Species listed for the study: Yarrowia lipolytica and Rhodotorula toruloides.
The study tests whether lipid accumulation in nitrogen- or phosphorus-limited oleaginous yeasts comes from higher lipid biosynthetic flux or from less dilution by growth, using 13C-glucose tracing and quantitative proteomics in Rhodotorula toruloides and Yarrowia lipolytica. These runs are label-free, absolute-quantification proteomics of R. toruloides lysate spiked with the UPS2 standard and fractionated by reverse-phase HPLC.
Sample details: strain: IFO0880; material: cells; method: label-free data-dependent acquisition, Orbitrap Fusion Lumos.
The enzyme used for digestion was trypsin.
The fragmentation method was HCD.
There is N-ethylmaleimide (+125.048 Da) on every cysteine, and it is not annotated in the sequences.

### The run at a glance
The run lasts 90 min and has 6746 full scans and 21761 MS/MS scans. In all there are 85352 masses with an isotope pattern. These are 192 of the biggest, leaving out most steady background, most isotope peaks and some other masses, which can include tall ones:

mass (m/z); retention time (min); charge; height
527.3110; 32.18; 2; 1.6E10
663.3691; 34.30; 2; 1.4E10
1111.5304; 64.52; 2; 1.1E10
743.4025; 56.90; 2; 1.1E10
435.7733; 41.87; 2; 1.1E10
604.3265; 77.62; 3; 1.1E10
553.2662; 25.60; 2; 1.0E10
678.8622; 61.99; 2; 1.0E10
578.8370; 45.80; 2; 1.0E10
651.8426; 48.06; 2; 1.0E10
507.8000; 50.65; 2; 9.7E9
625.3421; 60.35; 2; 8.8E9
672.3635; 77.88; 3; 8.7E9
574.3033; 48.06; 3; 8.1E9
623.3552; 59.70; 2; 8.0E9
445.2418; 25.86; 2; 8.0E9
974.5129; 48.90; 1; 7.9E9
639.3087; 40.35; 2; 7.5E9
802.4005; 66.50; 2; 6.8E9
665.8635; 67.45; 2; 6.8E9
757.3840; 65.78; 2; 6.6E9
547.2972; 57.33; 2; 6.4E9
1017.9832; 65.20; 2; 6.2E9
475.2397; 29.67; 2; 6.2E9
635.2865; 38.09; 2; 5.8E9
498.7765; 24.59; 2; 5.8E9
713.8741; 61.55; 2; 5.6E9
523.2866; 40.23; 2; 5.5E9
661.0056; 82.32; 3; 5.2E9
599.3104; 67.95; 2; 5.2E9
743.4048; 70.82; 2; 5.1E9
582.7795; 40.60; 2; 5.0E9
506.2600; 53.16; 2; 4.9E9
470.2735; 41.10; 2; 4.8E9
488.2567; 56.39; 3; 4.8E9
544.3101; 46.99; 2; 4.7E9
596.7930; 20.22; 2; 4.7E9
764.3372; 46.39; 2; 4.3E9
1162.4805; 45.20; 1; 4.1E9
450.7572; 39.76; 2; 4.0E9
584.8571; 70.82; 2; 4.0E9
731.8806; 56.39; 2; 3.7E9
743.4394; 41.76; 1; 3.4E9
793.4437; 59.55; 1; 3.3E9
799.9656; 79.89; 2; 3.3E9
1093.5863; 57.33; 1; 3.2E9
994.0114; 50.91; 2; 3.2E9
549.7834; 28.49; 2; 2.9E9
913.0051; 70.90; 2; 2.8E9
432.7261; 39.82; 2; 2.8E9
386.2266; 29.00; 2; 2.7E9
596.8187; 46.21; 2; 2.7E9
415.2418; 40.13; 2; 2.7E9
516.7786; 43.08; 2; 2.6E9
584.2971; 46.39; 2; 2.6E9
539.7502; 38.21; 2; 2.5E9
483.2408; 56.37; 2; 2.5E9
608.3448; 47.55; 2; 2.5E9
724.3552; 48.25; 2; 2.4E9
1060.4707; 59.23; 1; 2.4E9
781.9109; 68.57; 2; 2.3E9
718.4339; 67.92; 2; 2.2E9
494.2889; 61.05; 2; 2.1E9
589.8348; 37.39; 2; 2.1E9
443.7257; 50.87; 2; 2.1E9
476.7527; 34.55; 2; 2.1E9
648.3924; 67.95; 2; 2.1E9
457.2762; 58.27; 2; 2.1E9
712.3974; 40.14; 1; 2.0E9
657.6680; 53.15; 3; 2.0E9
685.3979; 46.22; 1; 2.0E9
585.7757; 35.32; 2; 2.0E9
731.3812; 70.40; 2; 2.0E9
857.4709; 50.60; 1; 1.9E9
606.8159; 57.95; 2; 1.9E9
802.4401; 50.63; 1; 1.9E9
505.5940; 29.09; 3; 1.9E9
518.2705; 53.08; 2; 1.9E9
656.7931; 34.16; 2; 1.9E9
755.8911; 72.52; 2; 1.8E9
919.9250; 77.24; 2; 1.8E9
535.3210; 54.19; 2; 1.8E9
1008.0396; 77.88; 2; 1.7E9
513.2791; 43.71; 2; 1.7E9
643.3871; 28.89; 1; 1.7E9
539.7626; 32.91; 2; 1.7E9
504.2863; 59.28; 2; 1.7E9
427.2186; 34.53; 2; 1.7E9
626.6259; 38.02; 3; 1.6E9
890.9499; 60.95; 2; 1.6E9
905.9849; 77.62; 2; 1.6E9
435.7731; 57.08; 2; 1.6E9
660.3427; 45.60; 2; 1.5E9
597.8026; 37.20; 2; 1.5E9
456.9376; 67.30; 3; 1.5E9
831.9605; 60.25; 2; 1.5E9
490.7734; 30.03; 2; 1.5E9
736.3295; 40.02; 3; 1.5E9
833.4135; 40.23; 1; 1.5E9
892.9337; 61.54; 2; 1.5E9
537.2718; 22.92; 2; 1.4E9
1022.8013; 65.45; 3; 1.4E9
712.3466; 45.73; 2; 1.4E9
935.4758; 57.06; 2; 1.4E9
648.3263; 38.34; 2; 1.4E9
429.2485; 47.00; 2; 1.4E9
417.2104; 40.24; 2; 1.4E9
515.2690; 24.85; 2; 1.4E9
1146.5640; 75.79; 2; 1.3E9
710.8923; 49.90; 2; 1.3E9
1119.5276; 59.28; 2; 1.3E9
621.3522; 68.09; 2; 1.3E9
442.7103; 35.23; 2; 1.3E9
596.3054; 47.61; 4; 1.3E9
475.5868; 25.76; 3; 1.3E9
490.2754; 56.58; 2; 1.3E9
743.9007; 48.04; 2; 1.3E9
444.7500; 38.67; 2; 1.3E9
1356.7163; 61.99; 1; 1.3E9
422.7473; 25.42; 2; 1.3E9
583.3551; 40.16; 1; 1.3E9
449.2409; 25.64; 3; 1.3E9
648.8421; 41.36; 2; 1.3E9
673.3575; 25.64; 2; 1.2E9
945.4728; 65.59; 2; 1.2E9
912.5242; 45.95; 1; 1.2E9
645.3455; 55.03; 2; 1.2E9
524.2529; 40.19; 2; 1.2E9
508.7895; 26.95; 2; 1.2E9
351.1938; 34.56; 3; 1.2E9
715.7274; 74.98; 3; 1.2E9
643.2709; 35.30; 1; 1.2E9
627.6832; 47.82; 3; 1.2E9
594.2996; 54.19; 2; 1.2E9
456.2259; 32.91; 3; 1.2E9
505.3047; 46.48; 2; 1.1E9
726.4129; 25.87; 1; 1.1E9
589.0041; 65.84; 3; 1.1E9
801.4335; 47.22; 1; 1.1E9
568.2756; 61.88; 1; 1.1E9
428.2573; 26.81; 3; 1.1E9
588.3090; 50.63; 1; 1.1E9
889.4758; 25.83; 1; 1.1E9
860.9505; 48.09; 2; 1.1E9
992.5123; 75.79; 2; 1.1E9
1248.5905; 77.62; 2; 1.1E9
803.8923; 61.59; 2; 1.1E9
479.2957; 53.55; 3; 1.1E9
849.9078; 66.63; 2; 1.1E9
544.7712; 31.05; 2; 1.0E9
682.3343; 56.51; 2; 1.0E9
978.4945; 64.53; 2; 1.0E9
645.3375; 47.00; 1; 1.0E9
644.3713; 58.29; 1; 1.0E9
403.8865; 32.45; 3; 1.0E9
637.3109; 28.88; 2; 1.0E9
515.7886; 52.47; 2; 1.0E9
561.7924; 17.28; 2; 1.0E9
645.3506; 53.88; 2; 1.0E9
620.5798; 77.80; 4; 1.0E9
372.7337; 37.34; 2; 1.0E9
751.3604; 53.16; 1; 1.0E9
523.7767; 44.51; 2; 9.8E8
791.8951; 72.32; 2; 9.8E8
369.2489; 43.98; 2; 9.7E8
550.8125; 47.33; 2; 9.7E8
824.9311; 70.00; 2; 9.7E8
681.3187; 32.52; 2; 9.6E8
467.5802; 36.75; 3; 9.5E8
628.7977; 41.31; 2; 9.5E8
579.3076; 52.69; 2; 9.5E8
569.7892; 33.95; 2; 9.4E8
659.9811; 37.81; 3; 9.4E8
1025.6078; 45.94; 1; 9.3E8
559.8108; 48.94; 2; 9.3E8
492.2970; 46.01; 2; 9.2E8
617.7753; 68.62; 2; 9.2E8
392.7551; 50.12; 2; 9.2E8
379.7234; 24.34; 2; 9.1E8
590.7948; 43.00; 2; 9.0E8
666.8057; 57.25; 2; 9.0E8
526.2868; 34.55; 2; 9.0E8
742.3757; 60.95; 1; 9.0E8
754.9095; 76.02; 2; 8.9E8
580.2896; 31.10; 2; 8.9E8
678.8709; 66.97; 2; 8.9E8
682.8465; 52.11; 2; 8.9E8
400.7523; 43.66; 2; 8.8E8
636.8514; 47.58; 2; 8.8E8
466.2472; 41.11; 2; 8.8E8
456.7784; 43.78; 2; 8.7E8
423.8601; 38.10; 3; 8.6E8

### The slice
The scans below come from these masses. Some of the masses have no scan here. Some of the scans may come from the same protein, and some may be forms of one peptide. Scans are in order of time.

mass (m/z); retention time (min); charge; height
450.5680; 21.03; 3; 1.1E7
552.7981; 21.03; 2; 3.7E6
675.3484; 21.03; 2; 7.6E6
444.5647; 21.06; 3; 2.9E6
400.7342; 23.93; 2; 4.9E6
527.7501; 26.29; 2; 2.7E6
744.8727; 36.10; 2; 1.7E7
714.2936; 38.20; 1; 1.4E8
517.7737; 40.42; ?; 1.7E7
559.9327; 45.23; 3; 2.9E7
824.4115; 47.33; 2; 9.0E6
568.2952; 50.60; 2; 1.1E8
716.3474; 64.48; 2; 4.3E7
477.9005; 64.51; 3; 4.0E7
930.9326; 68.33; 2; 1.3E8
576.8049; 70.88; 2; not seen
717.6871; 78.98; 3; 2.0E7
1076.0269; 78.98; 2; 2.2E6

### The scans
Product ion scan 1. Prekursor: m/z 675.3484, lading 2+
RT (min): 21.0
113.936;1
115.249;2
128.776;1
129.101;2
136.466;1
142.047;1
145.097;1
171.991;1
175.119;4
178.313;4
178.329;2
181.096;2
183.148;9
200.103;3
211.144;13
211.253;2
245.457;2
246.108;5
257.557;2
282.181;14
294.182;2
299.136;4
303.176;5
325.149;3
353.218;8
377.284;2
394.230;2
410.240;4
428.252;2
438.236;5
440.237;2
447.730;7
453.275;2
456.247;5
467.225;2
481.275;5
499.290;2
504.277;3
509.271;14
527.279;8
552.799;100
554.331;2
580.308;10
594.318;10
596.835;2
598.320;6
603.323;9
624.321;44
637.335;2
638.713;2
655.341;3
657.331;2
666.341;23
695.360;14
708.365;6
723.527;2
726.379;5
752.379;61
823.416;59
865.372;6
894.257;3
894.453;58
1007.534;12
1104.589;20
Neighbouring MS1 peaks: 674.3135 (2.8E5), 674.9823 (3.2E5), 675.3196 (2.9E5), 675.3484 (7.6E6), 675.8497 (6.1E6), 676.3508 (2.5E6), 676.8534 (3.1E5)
Fragment assignments: 175.12: y1, 303.18: y2, 440.24: y3, 624.32: y5, 695.36: y6, 752.38: y7, 894.45: y9, 447.73: y9²⁺, 1007.53: y10, 504.28: y10²⁺, 1104.59: y11, 552.80: y11²⁺, 603.32: y12²⁺, 246.11: b3, 456.25: b5, 527.28: b6, 598.32: b7, 655.34: b8, 726.38: b9, 594.32: y12-H2O²⁺, 325.15: b4-H2O, 438.24: b5-H2O, 509.27: b6-H2O, 580.31: b7-H2O, 637.34: b8-H2O, 708.37: b9-H2O, 428.25: a5, 499.29: a6, 666.34: parent-H2O²⁺, 183.15: internal PL-CO, 200.10: internal AAG, 211.14: internal PL, 282.18: internal PLA, 353.22: internal PLAA, 410.24: internal PLAAG, 481.28: internal PLAAGA
Ranking:
  SGTPLAAGAPSHQR (confident, 99%)
Source protein: BY PROTMAP: gi|472581658|gb|EMS19381.1| RAM signaling pathway, SOG2 [Rhodosporidium toruloides NP11] gi|647398379|emb|CDR42238.1| RHTO0S06e11342g1_1 [Rhodosporidium toruloides] (FGENESH: predicted gene_3.635, A0A0K3CBS9)

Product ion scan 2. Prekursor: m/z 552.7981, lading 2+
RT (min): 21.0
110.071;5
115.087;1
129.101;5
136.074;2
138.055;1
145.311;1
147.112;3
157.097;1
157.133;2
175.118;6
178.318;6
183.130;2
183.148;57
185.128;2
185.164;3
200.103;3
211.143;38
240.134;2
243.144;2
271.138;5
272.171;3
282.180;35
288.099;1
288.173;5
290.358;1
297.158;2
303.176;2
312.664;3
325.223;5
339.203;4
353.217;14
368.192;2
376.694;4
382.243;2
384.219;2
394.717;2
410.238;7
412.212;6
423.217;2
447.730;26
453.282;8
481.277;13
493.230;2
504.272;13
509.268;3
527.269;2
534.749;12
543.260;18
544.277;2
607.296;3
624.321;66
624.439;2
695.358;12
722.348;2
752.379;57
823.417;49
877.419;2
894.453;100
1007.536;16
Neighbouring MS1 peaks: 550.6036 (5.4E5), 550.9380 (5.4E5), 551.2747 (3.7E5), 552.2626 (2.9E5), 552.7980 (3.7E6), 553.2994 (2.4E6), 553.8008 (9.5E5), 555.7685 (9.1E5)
Compared with scan 1, this peptide measures about 245.10 Da lighter. The two peak together, so the shorter may have broken off the longer in the ion source. The peaks in common include scan 1's y2, y5, y6, y7, y9, y9²⁺, y10 and y10²⁺. Shifted by that mass: that scan's b5 to 211.14 (b2 here), b6 to 282.18 (b3 here), b7 to 353.22 (b4 here), b8 to 410.24 (b5 here), b9 to 481.28 (b6 here).
Fragment assignments: 175.12: y1, 303.18: y2, 527.27: y4, 624.32: y5, 312.66: y5²⁺, 695.36: y6, 752.38: y7, 376.69: y7²⁺, 823.42: y8, 412.21: y8²⁺, 894.45: y9, 447.73: y9²⁺, 1007.54: y10, 504.27: y10²⁺, 211.14: b2, 282.18: b3, 353.22: b4, 410.24: b5, 481.28: b6, 607.30: y5-NH3, 877.42: y9-NH3, 183.15: a2, 325.22: a4, 382.24: a5, 453.28: a6, 157.13: internal LA-CO, 185.13: internal LA, 200.10: internal AAG, 271.14: internal AAGA, 297.16: internal AGAP, 110.07: imm(H)
Ranking:
  PLAAGAPSHQR (confident, 99%)
Source protein: BY PROTMAP: gi|472581658|gb|EMS19381.1| RAM signaling pathway, SOG2 [Rhodosporidium toruloides NP11] gi|647398379|emb|CDR42238.1| RHTO0S06e11342g1_1 [Rhodosporidium toruloides] (FGENESH: predicted gene_3.635, A0A0K3CBS9)

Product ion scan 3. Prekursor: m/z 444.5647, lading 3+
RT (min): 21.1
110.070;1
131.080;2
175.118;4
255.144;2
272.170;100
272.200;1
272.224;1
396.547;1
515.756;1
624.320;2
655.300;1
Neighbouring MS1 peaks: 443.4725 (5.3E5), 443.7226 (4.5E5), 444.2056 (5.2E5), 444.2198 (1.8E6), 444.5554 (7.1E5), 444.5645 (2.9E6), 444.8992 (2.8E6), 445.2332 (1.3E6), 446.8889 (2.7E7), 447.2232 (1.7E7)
Fragment assignments: 175.12: y1, 624.32: y5, 396.55: y12³⁺, 110.07: imm(H)
Ranking:
  SGT(-h2o)PLAAGAPSHQR (doubtful, 15%)
  S(-h2o)GTPLAAGAPSHQR (doubtful, 10%)
Source protein: BY PROTMAP: gi|472581658|gb|EMS19381.1| RAM signaling pathway, SOG2 [Rhodosporidium toruloides NP11] gi|647398379|emb|CDR42238.1| RHTO0S06e11342g1_1 [Rhodosporidium toruloides] (FGENESH: predicted gene_3.635, A0A0K3CBS9), if the peptide is right

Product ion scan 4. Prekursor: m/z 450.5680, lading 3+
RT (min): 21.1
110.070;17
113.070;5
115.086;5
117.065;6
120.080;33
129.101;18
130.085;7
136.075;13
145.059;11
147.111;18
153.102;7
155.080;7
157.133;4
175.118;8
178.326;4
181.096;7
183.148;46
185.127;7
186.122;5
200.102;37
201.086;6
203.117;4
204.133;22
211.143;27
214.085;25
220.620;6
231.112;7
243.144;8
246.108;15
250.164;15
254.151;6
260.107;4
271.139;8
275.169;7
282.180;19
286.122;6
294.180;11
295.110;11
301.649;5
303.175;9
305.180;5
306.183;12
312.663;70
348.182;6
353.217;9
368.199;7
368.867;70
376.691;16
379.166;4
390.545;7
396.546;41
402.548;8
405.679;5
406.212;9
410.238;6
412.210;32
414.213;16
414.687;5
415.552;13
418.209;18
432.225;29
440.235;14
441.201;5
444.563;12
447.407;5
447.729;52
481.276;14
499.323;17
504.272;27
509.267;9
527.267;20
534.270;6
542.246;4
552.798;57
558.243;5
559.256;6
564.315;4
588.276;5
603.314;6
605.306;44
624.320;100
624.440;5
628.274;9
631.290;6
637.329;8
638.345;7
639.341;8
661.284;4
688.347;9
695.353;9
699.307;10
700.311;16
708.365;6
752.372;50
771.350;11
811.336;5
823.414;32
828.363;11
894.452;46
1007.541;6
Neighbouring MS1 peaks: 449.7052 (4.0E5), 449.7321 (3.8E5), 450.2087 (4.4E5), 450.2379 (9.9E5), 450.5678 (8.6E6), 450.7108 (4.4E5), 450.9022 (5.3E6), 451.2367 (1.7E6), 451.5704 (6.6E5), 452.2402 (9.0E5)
Same neutral mass as scan 1, in a different charge state and at about the same time. Shared peaks include that scan's y6, y7, y9, y9²⁺, y10, y10²⁺, y11²⁺ and y12²⁺.
Fragment assignments: 175.12: y1, 303.18: y2, 440.24: y3, 220.62: y3²⁺, 527.27: y4, 624.32: y5, 312.66: y5²⁺, 695.35: y6, 348.18: y6²⁺, 752.37: y7, 376.69: y7²⁺, 412.21: y8²⁺, 894.45: y9, 447.73: y9²⁺, 1007.54: y10, 504.27: y10²⁺, 552.80: y11²⁺, 368.87: y11³⁺, 603.31: y12²⁺, 402.55: y12³⁺, 145.06: b2, 246.11: b3, 509.27: b6-H2O, 637.33: b8-H2O, 708.37: b9-H2O, 117.07: a2, 444.56: parent-H2O³⁺, 157.13: internal LA-CO, 183.15: internal PL-CO, 185.13: internal LA, 200.10: internal AAG, 211.14: internal PL, 271.14: internal AAGA, 282.18: internal PLA, 353.22: internal PLAA, 410.24: internal PLAAG, 481.28: internal PLAAGA, 110.07: imm(H)
Ranking:
  SGTPLAAGAPSHQR (confident, 99%)
Source protein: BY PROTMAP: gi|472581658|gb|EMS19381.1| RAM signaling pathway, SOG2 [Rhodosporidium toruloides NP11] gi|647398379|emb|CDR42238.1| RHTO0S06e11342g1_1 [Rhodosporidium toruloides] (FGENESH: predicted gene_3.635, A0A0K3CBS9)

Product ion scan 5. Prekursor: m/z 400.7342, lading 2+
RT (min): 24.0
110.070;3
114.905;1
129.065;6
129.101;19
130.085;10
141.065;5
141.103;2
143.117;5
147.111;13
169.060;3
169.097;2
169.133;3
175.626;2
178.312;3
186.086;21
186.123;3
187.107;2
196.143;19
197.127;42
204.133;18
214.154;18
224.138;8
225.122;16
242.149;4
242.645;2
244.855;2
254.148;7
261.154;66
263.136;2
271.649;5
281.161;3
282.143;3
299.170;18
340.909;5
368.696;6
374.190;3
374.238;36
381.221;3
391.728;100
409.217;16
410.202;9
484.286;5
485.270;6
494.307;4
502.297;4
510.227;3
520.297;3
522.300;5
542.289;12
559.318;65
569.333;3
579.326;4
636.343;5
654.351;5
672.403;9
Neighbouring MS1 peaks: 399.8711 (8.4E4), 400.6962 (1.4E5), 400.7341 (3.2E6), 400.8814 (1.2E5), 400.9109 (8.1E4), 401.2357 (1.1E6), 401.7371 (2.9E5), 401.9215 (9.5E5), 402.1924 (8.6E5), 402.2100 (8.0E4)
Fragment assignments: 147.11: y1, 204.13: y2, 261.15: y3, 374.24: y4, 502.30: y5, 559.32: y6, 672.40: y7, 242.15: b2, 299.17: b3, 654.35: b7, 129.10: y1-H2O, 130.09: y1-NH3, 186.12: y2-H2O, 187.11: y2-NH3, 485.27: y5-NH3, 542.29: y6-NH3, 271.65: y6-NH3²⁺, 224.14: b2-H2O, 225.12: b2-NH3, 281.16: b3-H2O, 282.14: b3-NH3, 409.22: b4-H2O, 410.20: b4-NH3, 522.30: b5-H2O, 579.33: b6-H2O, 636.34: b7-H2O, 214.15: a2, 391.73: parent-H2O²⁺, 186.09: internal GQ
Ranking:
  QLGQIGGK (confident, 99%)
Source protein: Uncharacterized protein (FGENESH: predicted gene_5.73, A0A0K3CDJ5)

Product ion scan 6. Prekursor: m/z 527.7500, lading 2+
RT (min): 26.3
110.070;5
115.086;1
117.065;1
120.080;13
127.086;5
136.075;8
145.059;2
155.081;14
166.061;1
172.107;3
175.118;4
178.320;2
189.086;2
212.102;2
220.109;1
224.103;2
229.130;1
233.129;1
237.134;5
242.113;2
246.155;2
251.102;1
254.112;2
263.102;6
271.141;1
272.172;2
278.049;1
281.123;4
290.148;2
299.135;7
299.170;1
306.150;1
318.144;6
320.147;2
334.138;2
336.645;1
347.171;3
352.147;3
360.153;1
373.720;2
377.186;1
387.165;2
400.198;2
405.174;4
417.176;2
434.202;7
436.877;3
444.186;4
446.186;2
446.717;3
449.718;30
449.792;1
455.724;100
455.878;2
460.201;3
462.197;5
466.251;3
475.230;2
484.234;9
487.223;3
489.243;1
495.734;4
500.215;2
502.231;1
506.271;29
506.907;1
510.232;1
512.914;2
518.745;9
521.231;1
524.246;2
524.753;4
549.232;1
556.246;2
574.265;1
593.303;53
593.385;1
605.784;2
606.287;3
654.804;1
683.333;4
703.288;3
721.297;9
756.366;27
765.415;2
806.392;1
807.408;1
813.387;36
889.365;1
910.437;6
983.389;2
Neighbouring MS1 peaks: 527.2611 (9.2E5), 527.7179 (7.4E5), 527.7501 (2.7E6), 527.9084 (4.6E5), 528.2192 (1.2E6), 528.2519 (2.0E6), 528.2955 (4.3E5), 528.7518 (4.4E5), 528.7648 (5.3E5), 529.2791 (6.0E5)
Fragment assignments: 175.12: y1, 246.16: y2, 506.27: y4, 593.30: y5, 756.37: y6, 813.39: y7, 910.44: y8, 455.72: y8²⁺, 484.23: y9²⁺, 145.06: b2, 242.11: b3, 299.14: b4, 462.20: b5, 549.23: b6, 229.13: y2-NH3, 489.24: y4-NH3, 446.72: y8-H2O²⁺, 475.23: y9-H2O²⁺, 224.10: b3-H2O, 281.12: b4-H2O, 444.19: b5-H2O, 117.07: a2, 271.14: a4, 434.20: a5, 521.23: a6, 518.75: parent-H2O²⁺, 127.09: internal GP-CO, 155.08: internal GP, 212.10: internal GPG, 251.10: internal YS, 318.14: internal PGY, 405.17: internal PGYS, 502.23: internal PGYSP, 136.08: imm(Y)
Ranking:
  SGPGYSPYAR (confident, 99%)
Source protein: Uncharacterized protein (FGENESH: predicted gene_5.73, A0A0K3CDJ5)

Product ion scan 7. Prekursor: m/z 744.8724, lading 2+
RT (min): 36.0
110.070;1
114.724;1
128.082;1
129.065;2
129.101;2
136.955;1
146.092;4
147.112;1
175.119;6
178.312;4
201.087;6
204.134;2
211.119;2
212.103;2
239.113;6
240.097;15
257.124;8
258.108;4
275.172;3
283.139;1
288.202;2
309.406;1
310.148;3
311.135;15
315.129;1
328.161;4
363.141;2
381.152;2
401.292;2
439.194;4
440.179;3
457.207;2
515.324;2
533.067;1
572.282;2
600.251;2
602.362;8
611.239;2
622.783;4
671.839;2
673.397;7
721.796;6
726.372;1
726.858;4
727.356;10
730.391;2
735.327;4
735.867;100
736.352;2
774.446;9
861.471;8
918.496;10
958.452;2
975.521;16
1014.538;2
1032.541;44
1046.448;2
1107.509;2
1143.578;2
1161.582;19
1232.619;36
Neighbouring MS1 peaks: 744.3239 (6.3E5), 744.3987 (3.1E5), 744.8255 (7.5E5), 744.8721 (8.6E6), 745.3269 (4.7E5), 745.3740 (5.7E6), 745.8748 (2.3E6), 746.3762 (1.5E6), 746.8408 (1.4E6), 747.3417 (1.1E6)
Fragment assignments: 175.12: y1, 288.20: y2, 515.32: y4, 602.36: y5, 673.40: y6, 774.45: y7, 861.47: y8, 918.50: y9, 975.52: y10, 1032.54: y11, 1161.58: y12, 1232.62: y13, 257.12: b2, 328.16: b3, 457.21: b4, 1014.54: y11-H2O, 1143.58: y12-H2O, 671.84: y14-H2O²⁺, 239.11: b2-H2O, 240.10: b2-NH3, 310.15: b3-H2O, 311.14: b3-NH3, 439.19: b4-H2O, 440.18: b4-NH3, 611.24: b7-NH3, 735.87: parent-H2O²⁺, 736.35: parent-NH3²⁺, 201.09: internal AE, 258.11: internal AEG, 315.13: internal AEGG
Ranking:
  QQAEGGGSTASNLLR (confident, 99%)
Source protein: Ubinuclein middle domain-containing protein (FGENESH: predicted gene_1.498, A0A0K3C7K4)

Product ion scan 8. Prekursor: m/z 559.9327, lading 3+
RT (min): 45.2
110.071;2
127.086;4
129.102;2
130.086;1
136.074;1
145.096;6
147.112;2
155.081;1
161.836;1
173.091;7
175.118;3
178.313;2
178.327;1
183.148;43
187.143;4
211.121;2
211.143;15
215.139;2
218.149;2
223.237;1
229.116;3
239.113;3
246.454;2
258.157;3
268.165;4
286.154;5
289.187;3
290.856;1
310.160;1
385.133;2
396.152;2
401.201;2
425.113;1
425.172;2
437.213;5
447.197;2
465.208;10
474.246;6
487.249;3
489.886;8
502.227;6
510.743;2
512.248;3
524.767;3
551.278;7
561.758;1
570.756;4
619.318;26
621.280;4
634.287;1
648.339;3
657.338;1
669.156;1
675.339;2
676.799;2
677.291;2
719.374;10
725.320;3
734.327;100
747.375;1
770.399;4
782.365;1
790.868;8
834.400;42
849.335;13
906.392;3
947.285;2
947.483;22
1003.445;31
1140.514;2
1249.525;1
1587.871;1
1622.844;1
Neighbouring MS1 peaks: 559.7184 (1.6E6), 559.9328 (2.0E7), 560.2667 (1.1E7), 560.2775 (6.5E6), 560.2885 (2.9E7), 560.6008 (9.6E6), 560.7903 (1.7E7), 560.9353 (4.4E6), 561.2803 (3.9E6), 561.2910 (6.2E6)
Fragment assignments: 175.12: y1, 619.32: y5, 310.16: y5²⁺, 906.39: y8, 1003.45: y9, 502.23: y9²⁺, 1140.51: y10, 570.76: y10²⁺, 621.28: y11²⁺, 734.33: y13²⁺, 489.89: y13³⁺, 790.87: y14²⁺, 211.14: b2, 675.34: b6, 286.15: y2-H2O, 676.80: y12-H2O²⁺, 677.29: y12-NH3²⁺, 725.32: y13-H2O²⁺, 782.37: y14-NH3²⁺, 657.34: b6-H2O, 183.15: a2, 239.11: internal TH, 385.13: internal PDGD, 465.21: internal PETH, 110.07: imm(H)
Ranking:
  PLPETHPDGDPFAER (confident, 99%)
Source protein: Ubinuclein middle domain-containing protein (FGENESH: predicted gene_1.498, A0A0K3C7K4)

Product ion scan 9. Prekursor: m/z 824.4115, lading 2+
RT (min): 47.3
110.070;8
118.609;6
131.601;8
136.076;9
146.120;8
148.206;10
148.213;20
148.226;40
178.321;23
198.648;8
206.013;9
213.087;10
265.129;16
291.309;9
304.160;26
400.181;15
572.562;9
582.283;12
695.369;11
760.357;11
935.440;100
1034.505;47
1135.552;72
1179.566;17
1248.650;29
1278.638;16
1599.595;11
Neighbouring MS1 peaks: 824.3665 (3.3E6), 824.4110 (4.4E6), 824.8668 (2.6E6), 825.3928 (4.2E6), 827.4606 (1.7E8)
Fragment assignments: 304.16: y2, 935.44: y9, 1034.51: y10, 1135.55: y11, 1248.65: y12, 400.18: b5, 695.37: b8-H2O
Ranking:
  AAEGAITVGASTISDER (fairly confident, 90%)
Source protein: Peptidase S8/S53 domain-containing protein (FGENESH: predicted gene_9.357, A0A0K3CL16)

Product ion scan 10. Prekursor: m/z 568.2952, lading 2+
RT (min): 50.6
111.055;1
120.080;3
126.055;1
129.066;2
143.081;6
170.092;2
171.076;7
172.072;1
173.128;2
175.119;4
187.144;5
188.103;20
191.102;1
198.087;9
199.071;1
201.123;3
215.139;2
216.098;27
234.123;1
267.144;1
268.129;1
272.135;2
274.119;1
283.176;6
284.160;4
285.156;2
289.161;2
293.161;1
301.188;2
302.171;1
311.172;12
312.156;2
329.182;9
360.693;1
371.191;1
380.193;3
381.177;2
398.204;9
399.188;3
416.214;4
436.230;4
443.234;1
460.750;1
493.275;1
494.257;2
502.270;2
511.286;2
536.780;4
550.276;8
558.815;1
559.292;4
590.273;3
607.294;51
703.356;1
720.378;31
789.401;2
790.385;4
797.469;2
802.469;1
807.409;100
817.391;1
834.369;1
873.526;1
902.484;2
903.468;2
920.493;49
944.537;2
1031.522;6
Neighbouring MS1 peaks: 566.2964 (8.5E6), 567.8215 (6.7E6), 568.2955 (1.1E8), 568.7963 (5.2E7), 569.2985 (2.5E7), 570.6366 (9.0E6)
Fragment assignments: 175.12: y1, 289.16: y2, 436.23: y3, 550.28: y4, 607.29: y5, 720.38: y6, 360.69: y6²⁺, 807.41: y7, 920.49: y8, 460.75: y8²⁺, 216.10: b2, 329.18: b3, 416.21: b4, 272.14: y2-NH3, 590.27: y5-NH3, 703.36: y6-NH3, 789.40: y7-H2O, 790.39: y7-NH3, 902.48: y8-H2O, 903.47: y8-NH3, 502.27: y9-H2O²⁺, 198.09: b2-H2O, 199.07: b2-NH3, 311.17: b3-H2O, 312.16: b3-NH3, 398.20: b4-H2O, 399.19: b4-NH3, 511.29: b5-H2O, 188.10: a2, 301.19: a3, 559.29: parent-H2O²⁺, 172.07: internal GN, 173.13: internal LS-CO, 187.14: internal TL-CO, 201.12: internal LS, 215.14: internal TL, 284.16: internal TLS-H2O, 285.16: internal LGN, 302.17: internal TLS, 120.08: imm(F)
Ranking:
  NTLSLGNFNR (confident, 99%)
Source protein: Peptidase S8/S53 domain-containing protein (FGENESH: predicted gene_9.357, A0A0K3CL16)

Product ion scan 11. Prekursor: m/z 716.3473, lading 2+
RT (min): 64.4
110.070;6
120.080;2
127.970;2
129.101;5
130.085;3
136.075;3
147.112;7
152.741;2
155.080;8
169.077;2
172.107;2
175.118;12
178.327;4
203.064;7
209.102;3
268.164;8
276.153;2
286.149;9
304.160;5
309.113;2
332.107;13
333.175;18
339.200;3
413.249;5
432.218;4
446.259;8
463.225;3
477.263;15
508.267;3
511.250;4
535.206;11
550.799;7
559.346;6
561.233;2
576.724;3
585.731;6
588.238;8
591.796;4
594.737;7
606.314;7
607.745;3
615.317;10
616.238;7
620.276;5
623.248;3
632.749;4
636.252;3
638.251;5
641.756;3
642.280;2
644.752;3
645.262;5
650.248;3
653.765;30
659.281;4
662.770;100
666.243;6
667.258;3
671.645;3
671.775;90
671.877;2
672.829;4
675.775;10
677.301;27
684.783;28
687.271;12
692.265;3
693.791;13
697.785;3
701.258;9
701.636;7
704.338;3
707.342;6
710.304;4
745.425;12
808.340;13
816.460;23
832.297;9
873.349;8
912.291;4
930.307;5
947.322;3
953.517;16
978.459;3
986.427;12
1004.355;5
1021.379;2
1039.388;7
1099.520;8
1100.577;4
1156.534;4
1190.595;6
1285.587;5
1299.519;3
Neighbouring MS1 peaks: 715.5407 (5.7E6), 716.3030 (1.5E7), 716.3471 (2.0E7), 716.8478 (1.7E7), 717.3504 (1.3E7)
Fragment assignments: 147.11: y1, 276.15: y2, 333.18: y3, 446.26: y4, 559.35: y5, 745.43: y6, 816.46: y7, 953.52: y8, 477.26: y8²⁺, 1100.58: y9, 550.80: y9²⁺, 615.32: y10²⁺, 672.83: y11²⁺, 203.06: b2, 332.11: b3, 616.24: b5, 687.27: b6, 873.35: b7, 986.43: b8, 1099.52: b9, 1156.53: b10, 1285.59: b11, 129.10: y1-H2O, 130.09: y1-NH3, 606.31: y10-H2O²⁺, 588.24: a5, 659.28: a6, 707.34: parent-H2O²⁺, 508.27: internal HAWL, 110.07: imm(H), 120.08: imm(F)
Ranking:
  SDEFHAWLIGEK (confident, 99%)
Source protein: RHTO0S01e09802g1_1 (RHTO0S_01e09802g, A0A061AFJ4)

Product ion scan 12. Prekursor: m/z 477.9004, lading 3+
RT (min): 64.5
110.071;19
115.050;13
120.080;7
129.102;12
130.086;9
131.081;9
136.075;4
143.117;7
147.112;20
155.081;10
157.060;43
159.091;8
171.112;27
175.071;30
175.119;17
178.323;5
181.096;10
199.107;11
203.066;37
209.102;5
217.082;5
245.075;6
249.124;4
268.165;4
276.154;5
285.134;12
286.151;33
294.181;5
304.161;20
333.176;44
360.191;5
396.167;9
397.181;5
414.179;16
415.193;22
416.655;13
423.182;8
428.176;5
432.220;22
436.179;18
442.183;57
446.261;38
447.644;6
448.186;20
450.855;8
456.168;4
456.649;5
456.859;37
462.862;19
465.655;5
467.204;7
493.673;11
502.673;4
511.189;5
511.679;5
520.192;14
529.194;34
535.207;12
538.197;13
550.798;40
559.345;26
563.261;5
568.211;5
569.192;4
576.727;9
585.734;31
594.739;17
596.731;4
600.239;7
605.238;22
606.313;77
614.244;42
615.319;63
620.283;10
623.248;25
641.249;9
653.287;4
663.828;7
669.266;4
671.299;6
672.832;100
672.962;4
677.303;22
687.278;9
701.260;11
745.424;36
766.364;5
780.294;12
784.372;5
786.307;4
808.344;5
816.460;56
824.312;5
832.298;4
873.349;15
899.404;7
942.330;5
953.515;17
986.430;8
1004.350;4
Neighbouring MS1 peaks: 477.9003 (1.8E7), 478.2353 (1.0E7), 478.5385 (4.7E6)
The same neutral mass as scan 11, at another charge and at about the same time. The peaks in common include scan 11's y4, y5, y6, y7, y8, y9²⁺, y10²⁺ and y11²⁺.
Fragment assignments: 147.11: y1, 276.15: y2, 333.18: y3, 446.26: y4, 559.35: y5, 745.42: y6, 816.46: y7, 953.52: y8, 550.80: y9²⁺, 615.32: y10²⁺, 672.83: y11²⁺, 203.07: b2, 687.28: b6, 873.35: b7, 986.43: b8, 129.10: y1-H2O, 130.09: y1-NH3, 606.31: y10-H2O²⁺, 663.83: y11-H2O²⁺, 669.27: b6-H2O, 428.18: b7-H2O²⁺, 175.07: a2, 143.12: internal IG-CO, 171.11: internal IG, 209.10: internal HA, 217.08: internal DE-CO, 245.08: internal DE, 285.13: internal FH, 396.17: internal EFH-H2O, 414.18: internal EFH, 110.07: imm(H), 120.08: imm(F), 159.09: imm(W)
Ranking:
  SDEFHAWLIGEK (confident, 99%)
Source protein: RHTO0S01e09802g1_1 (RHTO0S_01e09802g, A0A061AFJ4)

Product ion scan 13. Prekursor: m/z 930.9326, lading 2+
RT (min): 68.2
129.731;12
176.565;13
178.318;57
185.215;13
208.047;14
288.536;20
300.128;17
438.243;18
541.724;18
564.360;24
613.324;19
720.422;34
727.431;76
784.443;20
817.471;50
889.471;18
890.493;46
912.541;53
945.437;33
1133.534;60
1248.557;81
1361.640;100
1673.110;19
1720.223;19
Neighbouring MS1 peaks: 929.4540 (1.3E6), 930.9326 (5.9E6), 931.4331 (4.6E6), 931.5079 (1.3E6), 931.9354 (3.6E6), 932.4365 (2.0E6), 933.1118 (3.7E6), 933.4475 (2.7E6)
Fragment assignments: 945.44: y8, 1133.53: y10, 1248.56: y11, 1361.64: y12, 300.13: b3, 613.32: b6
Ranking:
  GQNSLLDSTSNTFDSFK (fairly confident, 90%)
Source protein: NAD(P)-binding protein (Rt10032_c12g4881, A0A511KMX4)

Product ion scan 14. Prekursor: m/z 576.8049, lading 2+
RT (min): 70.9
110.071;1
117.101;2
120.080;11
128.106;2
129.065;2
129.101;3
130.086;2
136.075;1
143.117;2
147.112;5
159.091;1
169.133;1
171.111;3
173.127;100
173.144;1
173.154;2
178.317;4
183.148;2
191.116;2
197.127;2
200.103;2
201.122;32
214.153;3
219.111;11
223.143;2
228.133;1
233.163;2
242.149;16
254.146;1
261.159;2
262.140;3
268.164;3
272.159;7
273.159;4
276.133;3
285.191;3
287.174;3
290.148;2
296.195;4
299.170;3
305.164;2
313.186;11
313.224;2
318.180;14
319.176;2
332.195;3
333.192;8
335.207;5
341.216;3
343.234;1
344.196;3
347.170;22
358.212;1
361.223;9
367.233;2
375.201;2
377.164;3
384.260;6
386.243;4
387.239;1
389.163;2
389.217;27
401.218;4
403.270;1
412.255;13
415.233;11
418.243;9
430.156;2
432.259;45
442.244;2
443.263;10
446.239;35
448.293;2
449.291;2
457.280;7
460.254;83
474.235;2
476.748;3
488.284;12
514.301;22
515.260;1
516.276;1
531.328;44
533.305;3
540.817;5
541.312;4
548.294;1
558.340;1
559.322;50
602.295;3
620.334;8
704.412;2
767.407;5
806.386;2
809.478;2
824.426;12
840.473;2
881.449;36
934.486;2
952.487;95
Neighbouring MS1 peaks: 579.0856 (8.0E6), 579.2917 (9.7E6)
Fragment assignments: 147.11: y1, 333.19: y2, 533.31: y4, 620.33: y5, 767.41: y6, 824.43: y7, 881.45: y8, 952.49: y9, 476.75: y9²⁺, 201.12: b2, 272.16: b3, 129.10: y1-H2O, 130.09: y1-NH3, 516.28: y4-NH3, 375.20: y6-H2O²⁺, 934.49: y9-H2O, 254.15: b3-H2O, 515.26: b6-H2O, 602.30: b7-H2O, 173.13: a2, 242.15: internal IAG, 299.17: internal IAGG, 474.24: internal SSLW, 120.08: imm(F), 159.09: imm(W)
Ranking:
  SIAGGFSSLWK (confident, 99%)
Source protein: BY PROTMAP: gi|647396024|emb|CDR38046.1| RHTO0S03e02322g1_1 [Rhodosporidium toruloides] (FGENESH: predicted gene_8.126, A0A0K3CIV1)

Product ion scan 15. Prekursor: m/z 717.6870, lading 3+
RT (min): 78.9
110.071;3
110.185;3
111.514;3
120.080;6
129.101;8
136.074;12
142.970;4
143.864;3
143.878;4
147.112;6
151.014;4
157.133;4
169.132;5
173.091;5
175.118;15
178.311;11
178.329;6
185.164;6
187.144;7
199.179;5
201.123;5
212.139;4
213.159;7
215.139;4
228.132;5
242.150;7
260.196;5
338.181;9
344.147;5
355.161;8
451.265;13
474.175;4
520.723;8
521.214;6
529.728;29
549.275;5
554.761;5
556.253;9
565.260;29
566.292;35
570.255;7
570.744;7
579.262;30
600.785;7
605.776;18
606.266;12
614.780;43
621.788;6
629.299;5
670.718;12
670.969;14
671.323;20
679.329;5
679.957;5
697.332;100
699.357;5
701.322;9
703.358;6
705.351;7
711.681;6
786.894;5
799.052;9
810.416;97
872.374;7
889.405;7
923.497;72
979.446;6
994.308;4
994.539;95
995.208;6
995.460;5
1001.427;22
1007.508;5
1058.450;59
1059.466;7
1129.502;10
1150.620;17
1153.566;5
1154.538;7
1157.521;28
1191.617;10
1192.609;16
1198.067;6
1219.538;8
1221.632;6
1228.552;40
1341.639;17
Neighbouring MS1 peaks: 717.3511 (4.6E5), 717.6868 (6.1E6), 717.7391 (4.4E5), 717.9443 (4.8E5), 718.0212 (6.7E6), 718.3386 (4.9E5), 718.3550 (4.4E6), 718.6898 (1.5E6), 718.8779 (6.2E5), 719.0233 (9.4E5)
Fragment assignments: 175.12: y1, 338.18: y2, 451.27: y3, 566.29: y4, 697.33: y5, 810.42: y6, 923.50: y7, 994.54: y8, 1150.62: y10, 701.32: b6, 1001.43: b9, 1058.45: b10, 529.73: b10²⁺, 1157.52: b11, 579.26: b11²⁺, 1228.55: b12, 614.78: b12²⁺, 1341.64: b13, 671.32: b13²⁺, 520.72: b10-H2O²⁺, 521.21: b10-NH3²⁺, 570.26: b11-H2O²⁺, 570.74: b11-NH3²⁺, 605.78: b12-H2O²⁺, 606.27: b12-NH3²⁺, 711.68: parent-H2O³⁺, 228.13: internal GVA, 136.07: imm(Y)
Ranking:
  SDNRVENGEGVALLMDIYR (confident, 99%)
Source protein: Mitochondrial fission 1 protein (AAT19DRAFT_12590, A0A2T0AGP8)

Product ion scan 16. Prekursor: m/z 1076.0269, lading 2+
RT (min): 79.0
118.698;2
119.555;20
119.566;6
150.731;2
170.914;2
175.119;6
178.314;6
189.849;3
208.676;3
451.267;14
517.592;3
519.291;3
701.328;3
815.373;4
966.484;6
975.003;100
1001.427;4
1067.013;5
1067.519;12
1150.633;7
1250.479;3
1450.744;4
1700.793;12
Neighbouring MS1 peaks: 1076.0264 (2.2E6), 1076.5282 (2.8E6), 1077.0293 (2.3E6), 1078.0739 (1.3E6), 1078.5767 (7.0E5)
The same neutral mass as scan 15, in a different charge state and at about the same time. Shared peaks include that scan's b6, b9, y1, y3 and y10.
Fragment assignments: 175.12: y1, 451.27: y3, 1150.63: y10, 1450.74: y13, 975.00: y17²⁺, 701.33: b6, 815.37: b7, 1001.43: b9, 1700.79: b16, 966.48: y17-NH3²⁺, 1067.01: parent-H2O²⁺, 1067.52: parent-NH3²⁺
Ranking:
  SDNRVENGEGVALLMDIYR (fairly confident, 90%)
Source protein: Mitochondrial fission 1 protein (AAT19DRAFT_12590, A0A2T0AGP8)

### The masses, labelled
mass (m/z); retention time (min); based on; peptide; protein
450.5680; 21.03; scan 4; SGTPLAAGAPSHQR; BY PROTMAP: gi|472581658|gb|EMS19381.1| RAM signaling pathway, SOG2 [Rhodosporidium toruloides NP11] gi|647398379|emb|CDR42238.1| RHTO0S06e11342g1_1 [Rhodosporidium toruloides] (A0A0K3CBS9)
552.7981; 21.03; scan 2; PLAAGAPSHQR; BY PROTMAP: gi|472581658|gb|EMS19381.1| RAM signaling pathway, SOG2 [Rhodosporidium toruloides NP11] gi|647398379|emb|CDR42238.1| RHTO0S06e11342g1_1 [Rhodosporidium toruloides] (A0A0K3CBS9)
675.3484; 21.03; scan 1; SGTPLAAGAPSHQR; BY PROTMAP: gi|472581658|gb|EMS19381.1| RAM signaling pathway, SOG2 [Rhodosporidium toruloides NP11] gi|647398379|emb|CDR42238.1| RHTO0S06e11342g1_1 [Rhodosporidium toruloides] (A0A0K3CBS9)
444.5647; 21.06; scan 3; SGT(-h2o)PLAAGAPSHQR (only a guess); BY PROTMAP: gi|472581658|gb|EMS19381.1| RAM signaling pathway, SOG2 [Rhodosporidium toruloides NP11] gi|647398379|emb|CDR42238.1| RHTO0S06e11342g1_1 [Rhodosporidium toruloides] (A0A0K3CBS9), if the peptide is right
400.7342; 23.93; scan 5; QLGQIGGK; Uncharacterized protein (A0A0K3CDJ5)
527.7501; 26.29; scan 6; SGPGYSPYAR; Uncharacterized protein (A0A0K3CDJ5)
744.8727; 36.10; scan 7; QQAEGGGSTASNLLR; Ubinuclein middle domain-containing protein (A0A0K3C7K4)
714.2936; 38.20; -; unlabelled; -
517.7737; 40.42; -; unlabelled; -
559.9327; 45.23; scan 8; PLPETHPDGDPFAER; Ubinuclein middle domain-containing protein (A0A0K3C7K4)
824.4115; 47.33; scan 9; AAEGAITVGASTISDER; Peptidase S8/S53 domain-containing protein (A0A0K3CL16)
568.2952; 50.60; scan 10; NTLSLGNFNR; Peptidase S8/S53 domain-containing protein (A0A0K3CL16)
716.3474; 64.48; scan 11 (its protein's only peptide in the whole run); SDEFHAWLIGEK; RHTO0S01e09802g1_1 (A0A061AFJ4) (rests on one peptide)
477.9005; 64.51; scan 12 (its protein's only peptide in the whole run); SDEFHAWLIGEK; RHTO0S01e09802g1_1 (A0A061AFJ4) (rests on one peptide)
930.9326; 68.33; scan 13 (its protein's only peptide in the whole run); GQNSLLDSTSNTFDSFK; NAD(P)-binding protein (A0A511KMX4) (rests on one peptide)
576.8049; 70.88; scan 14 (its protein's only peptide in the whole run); SIAGGFSSLWK; BY PROTMAP: gi|647396024|emb|CDR38046.1| RHTO0S03e02322g1_1 [Rhodosporidium toruloides] (A0A0K3CIV1) (rests on one peptide)
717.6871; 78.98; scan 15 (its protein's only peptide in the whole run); SDNRVENGEGVALLMDIYR; Mitochondrial fission 1 protein (A0A2T0AGP8) (rests on one peptide)
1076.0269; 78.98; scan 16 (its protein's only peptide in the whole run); SDNRVENGEGVALLMDIYR; Mitochondrial fission 1 protein (A0A2T0AGP8) (rests on one peptide)

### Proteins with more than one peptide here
- Scans 1, 2 and 4: 2 peptides of BY PROTMAP: gi|472581658|gb|EMS19381.1| RAM signaling pathway, SOG2 [Rhodosporidium toruloides NP11] gi|647398379|emb|CDR42238.1| RHTO0S06e11342g1_1 [Rhodosporidium toruloides] (FGENESH: predicted gene_3.635, A0A0K3CBS9). These scans cover residues 394-407 of its 1408 residues. Scan 3 may belong here too.
- Scans 5 and 6: 2 peptides of Uncharacterized protein (FGENESH: predicted gene_5.73, A0A0K3CDJ5). These scans cover residues 35-52 of its 1440 residues.
- Scans 7 and 8: 2 peptides of Ubinuclein middle domain-containing protein (FGENESH: predicted gene_1.498, A0A0K3C7K4). These scans cover residues 2-16 and 582-596 of its 740 residues.
- Scans 9 and 10: 2 peptides of Peptidase S8/S53 domain-containing protein (FGENESH: predicted gene_9.357, A0A0K3CL16). These scans cover residues 296-305 and 466-482 of its 672 residues.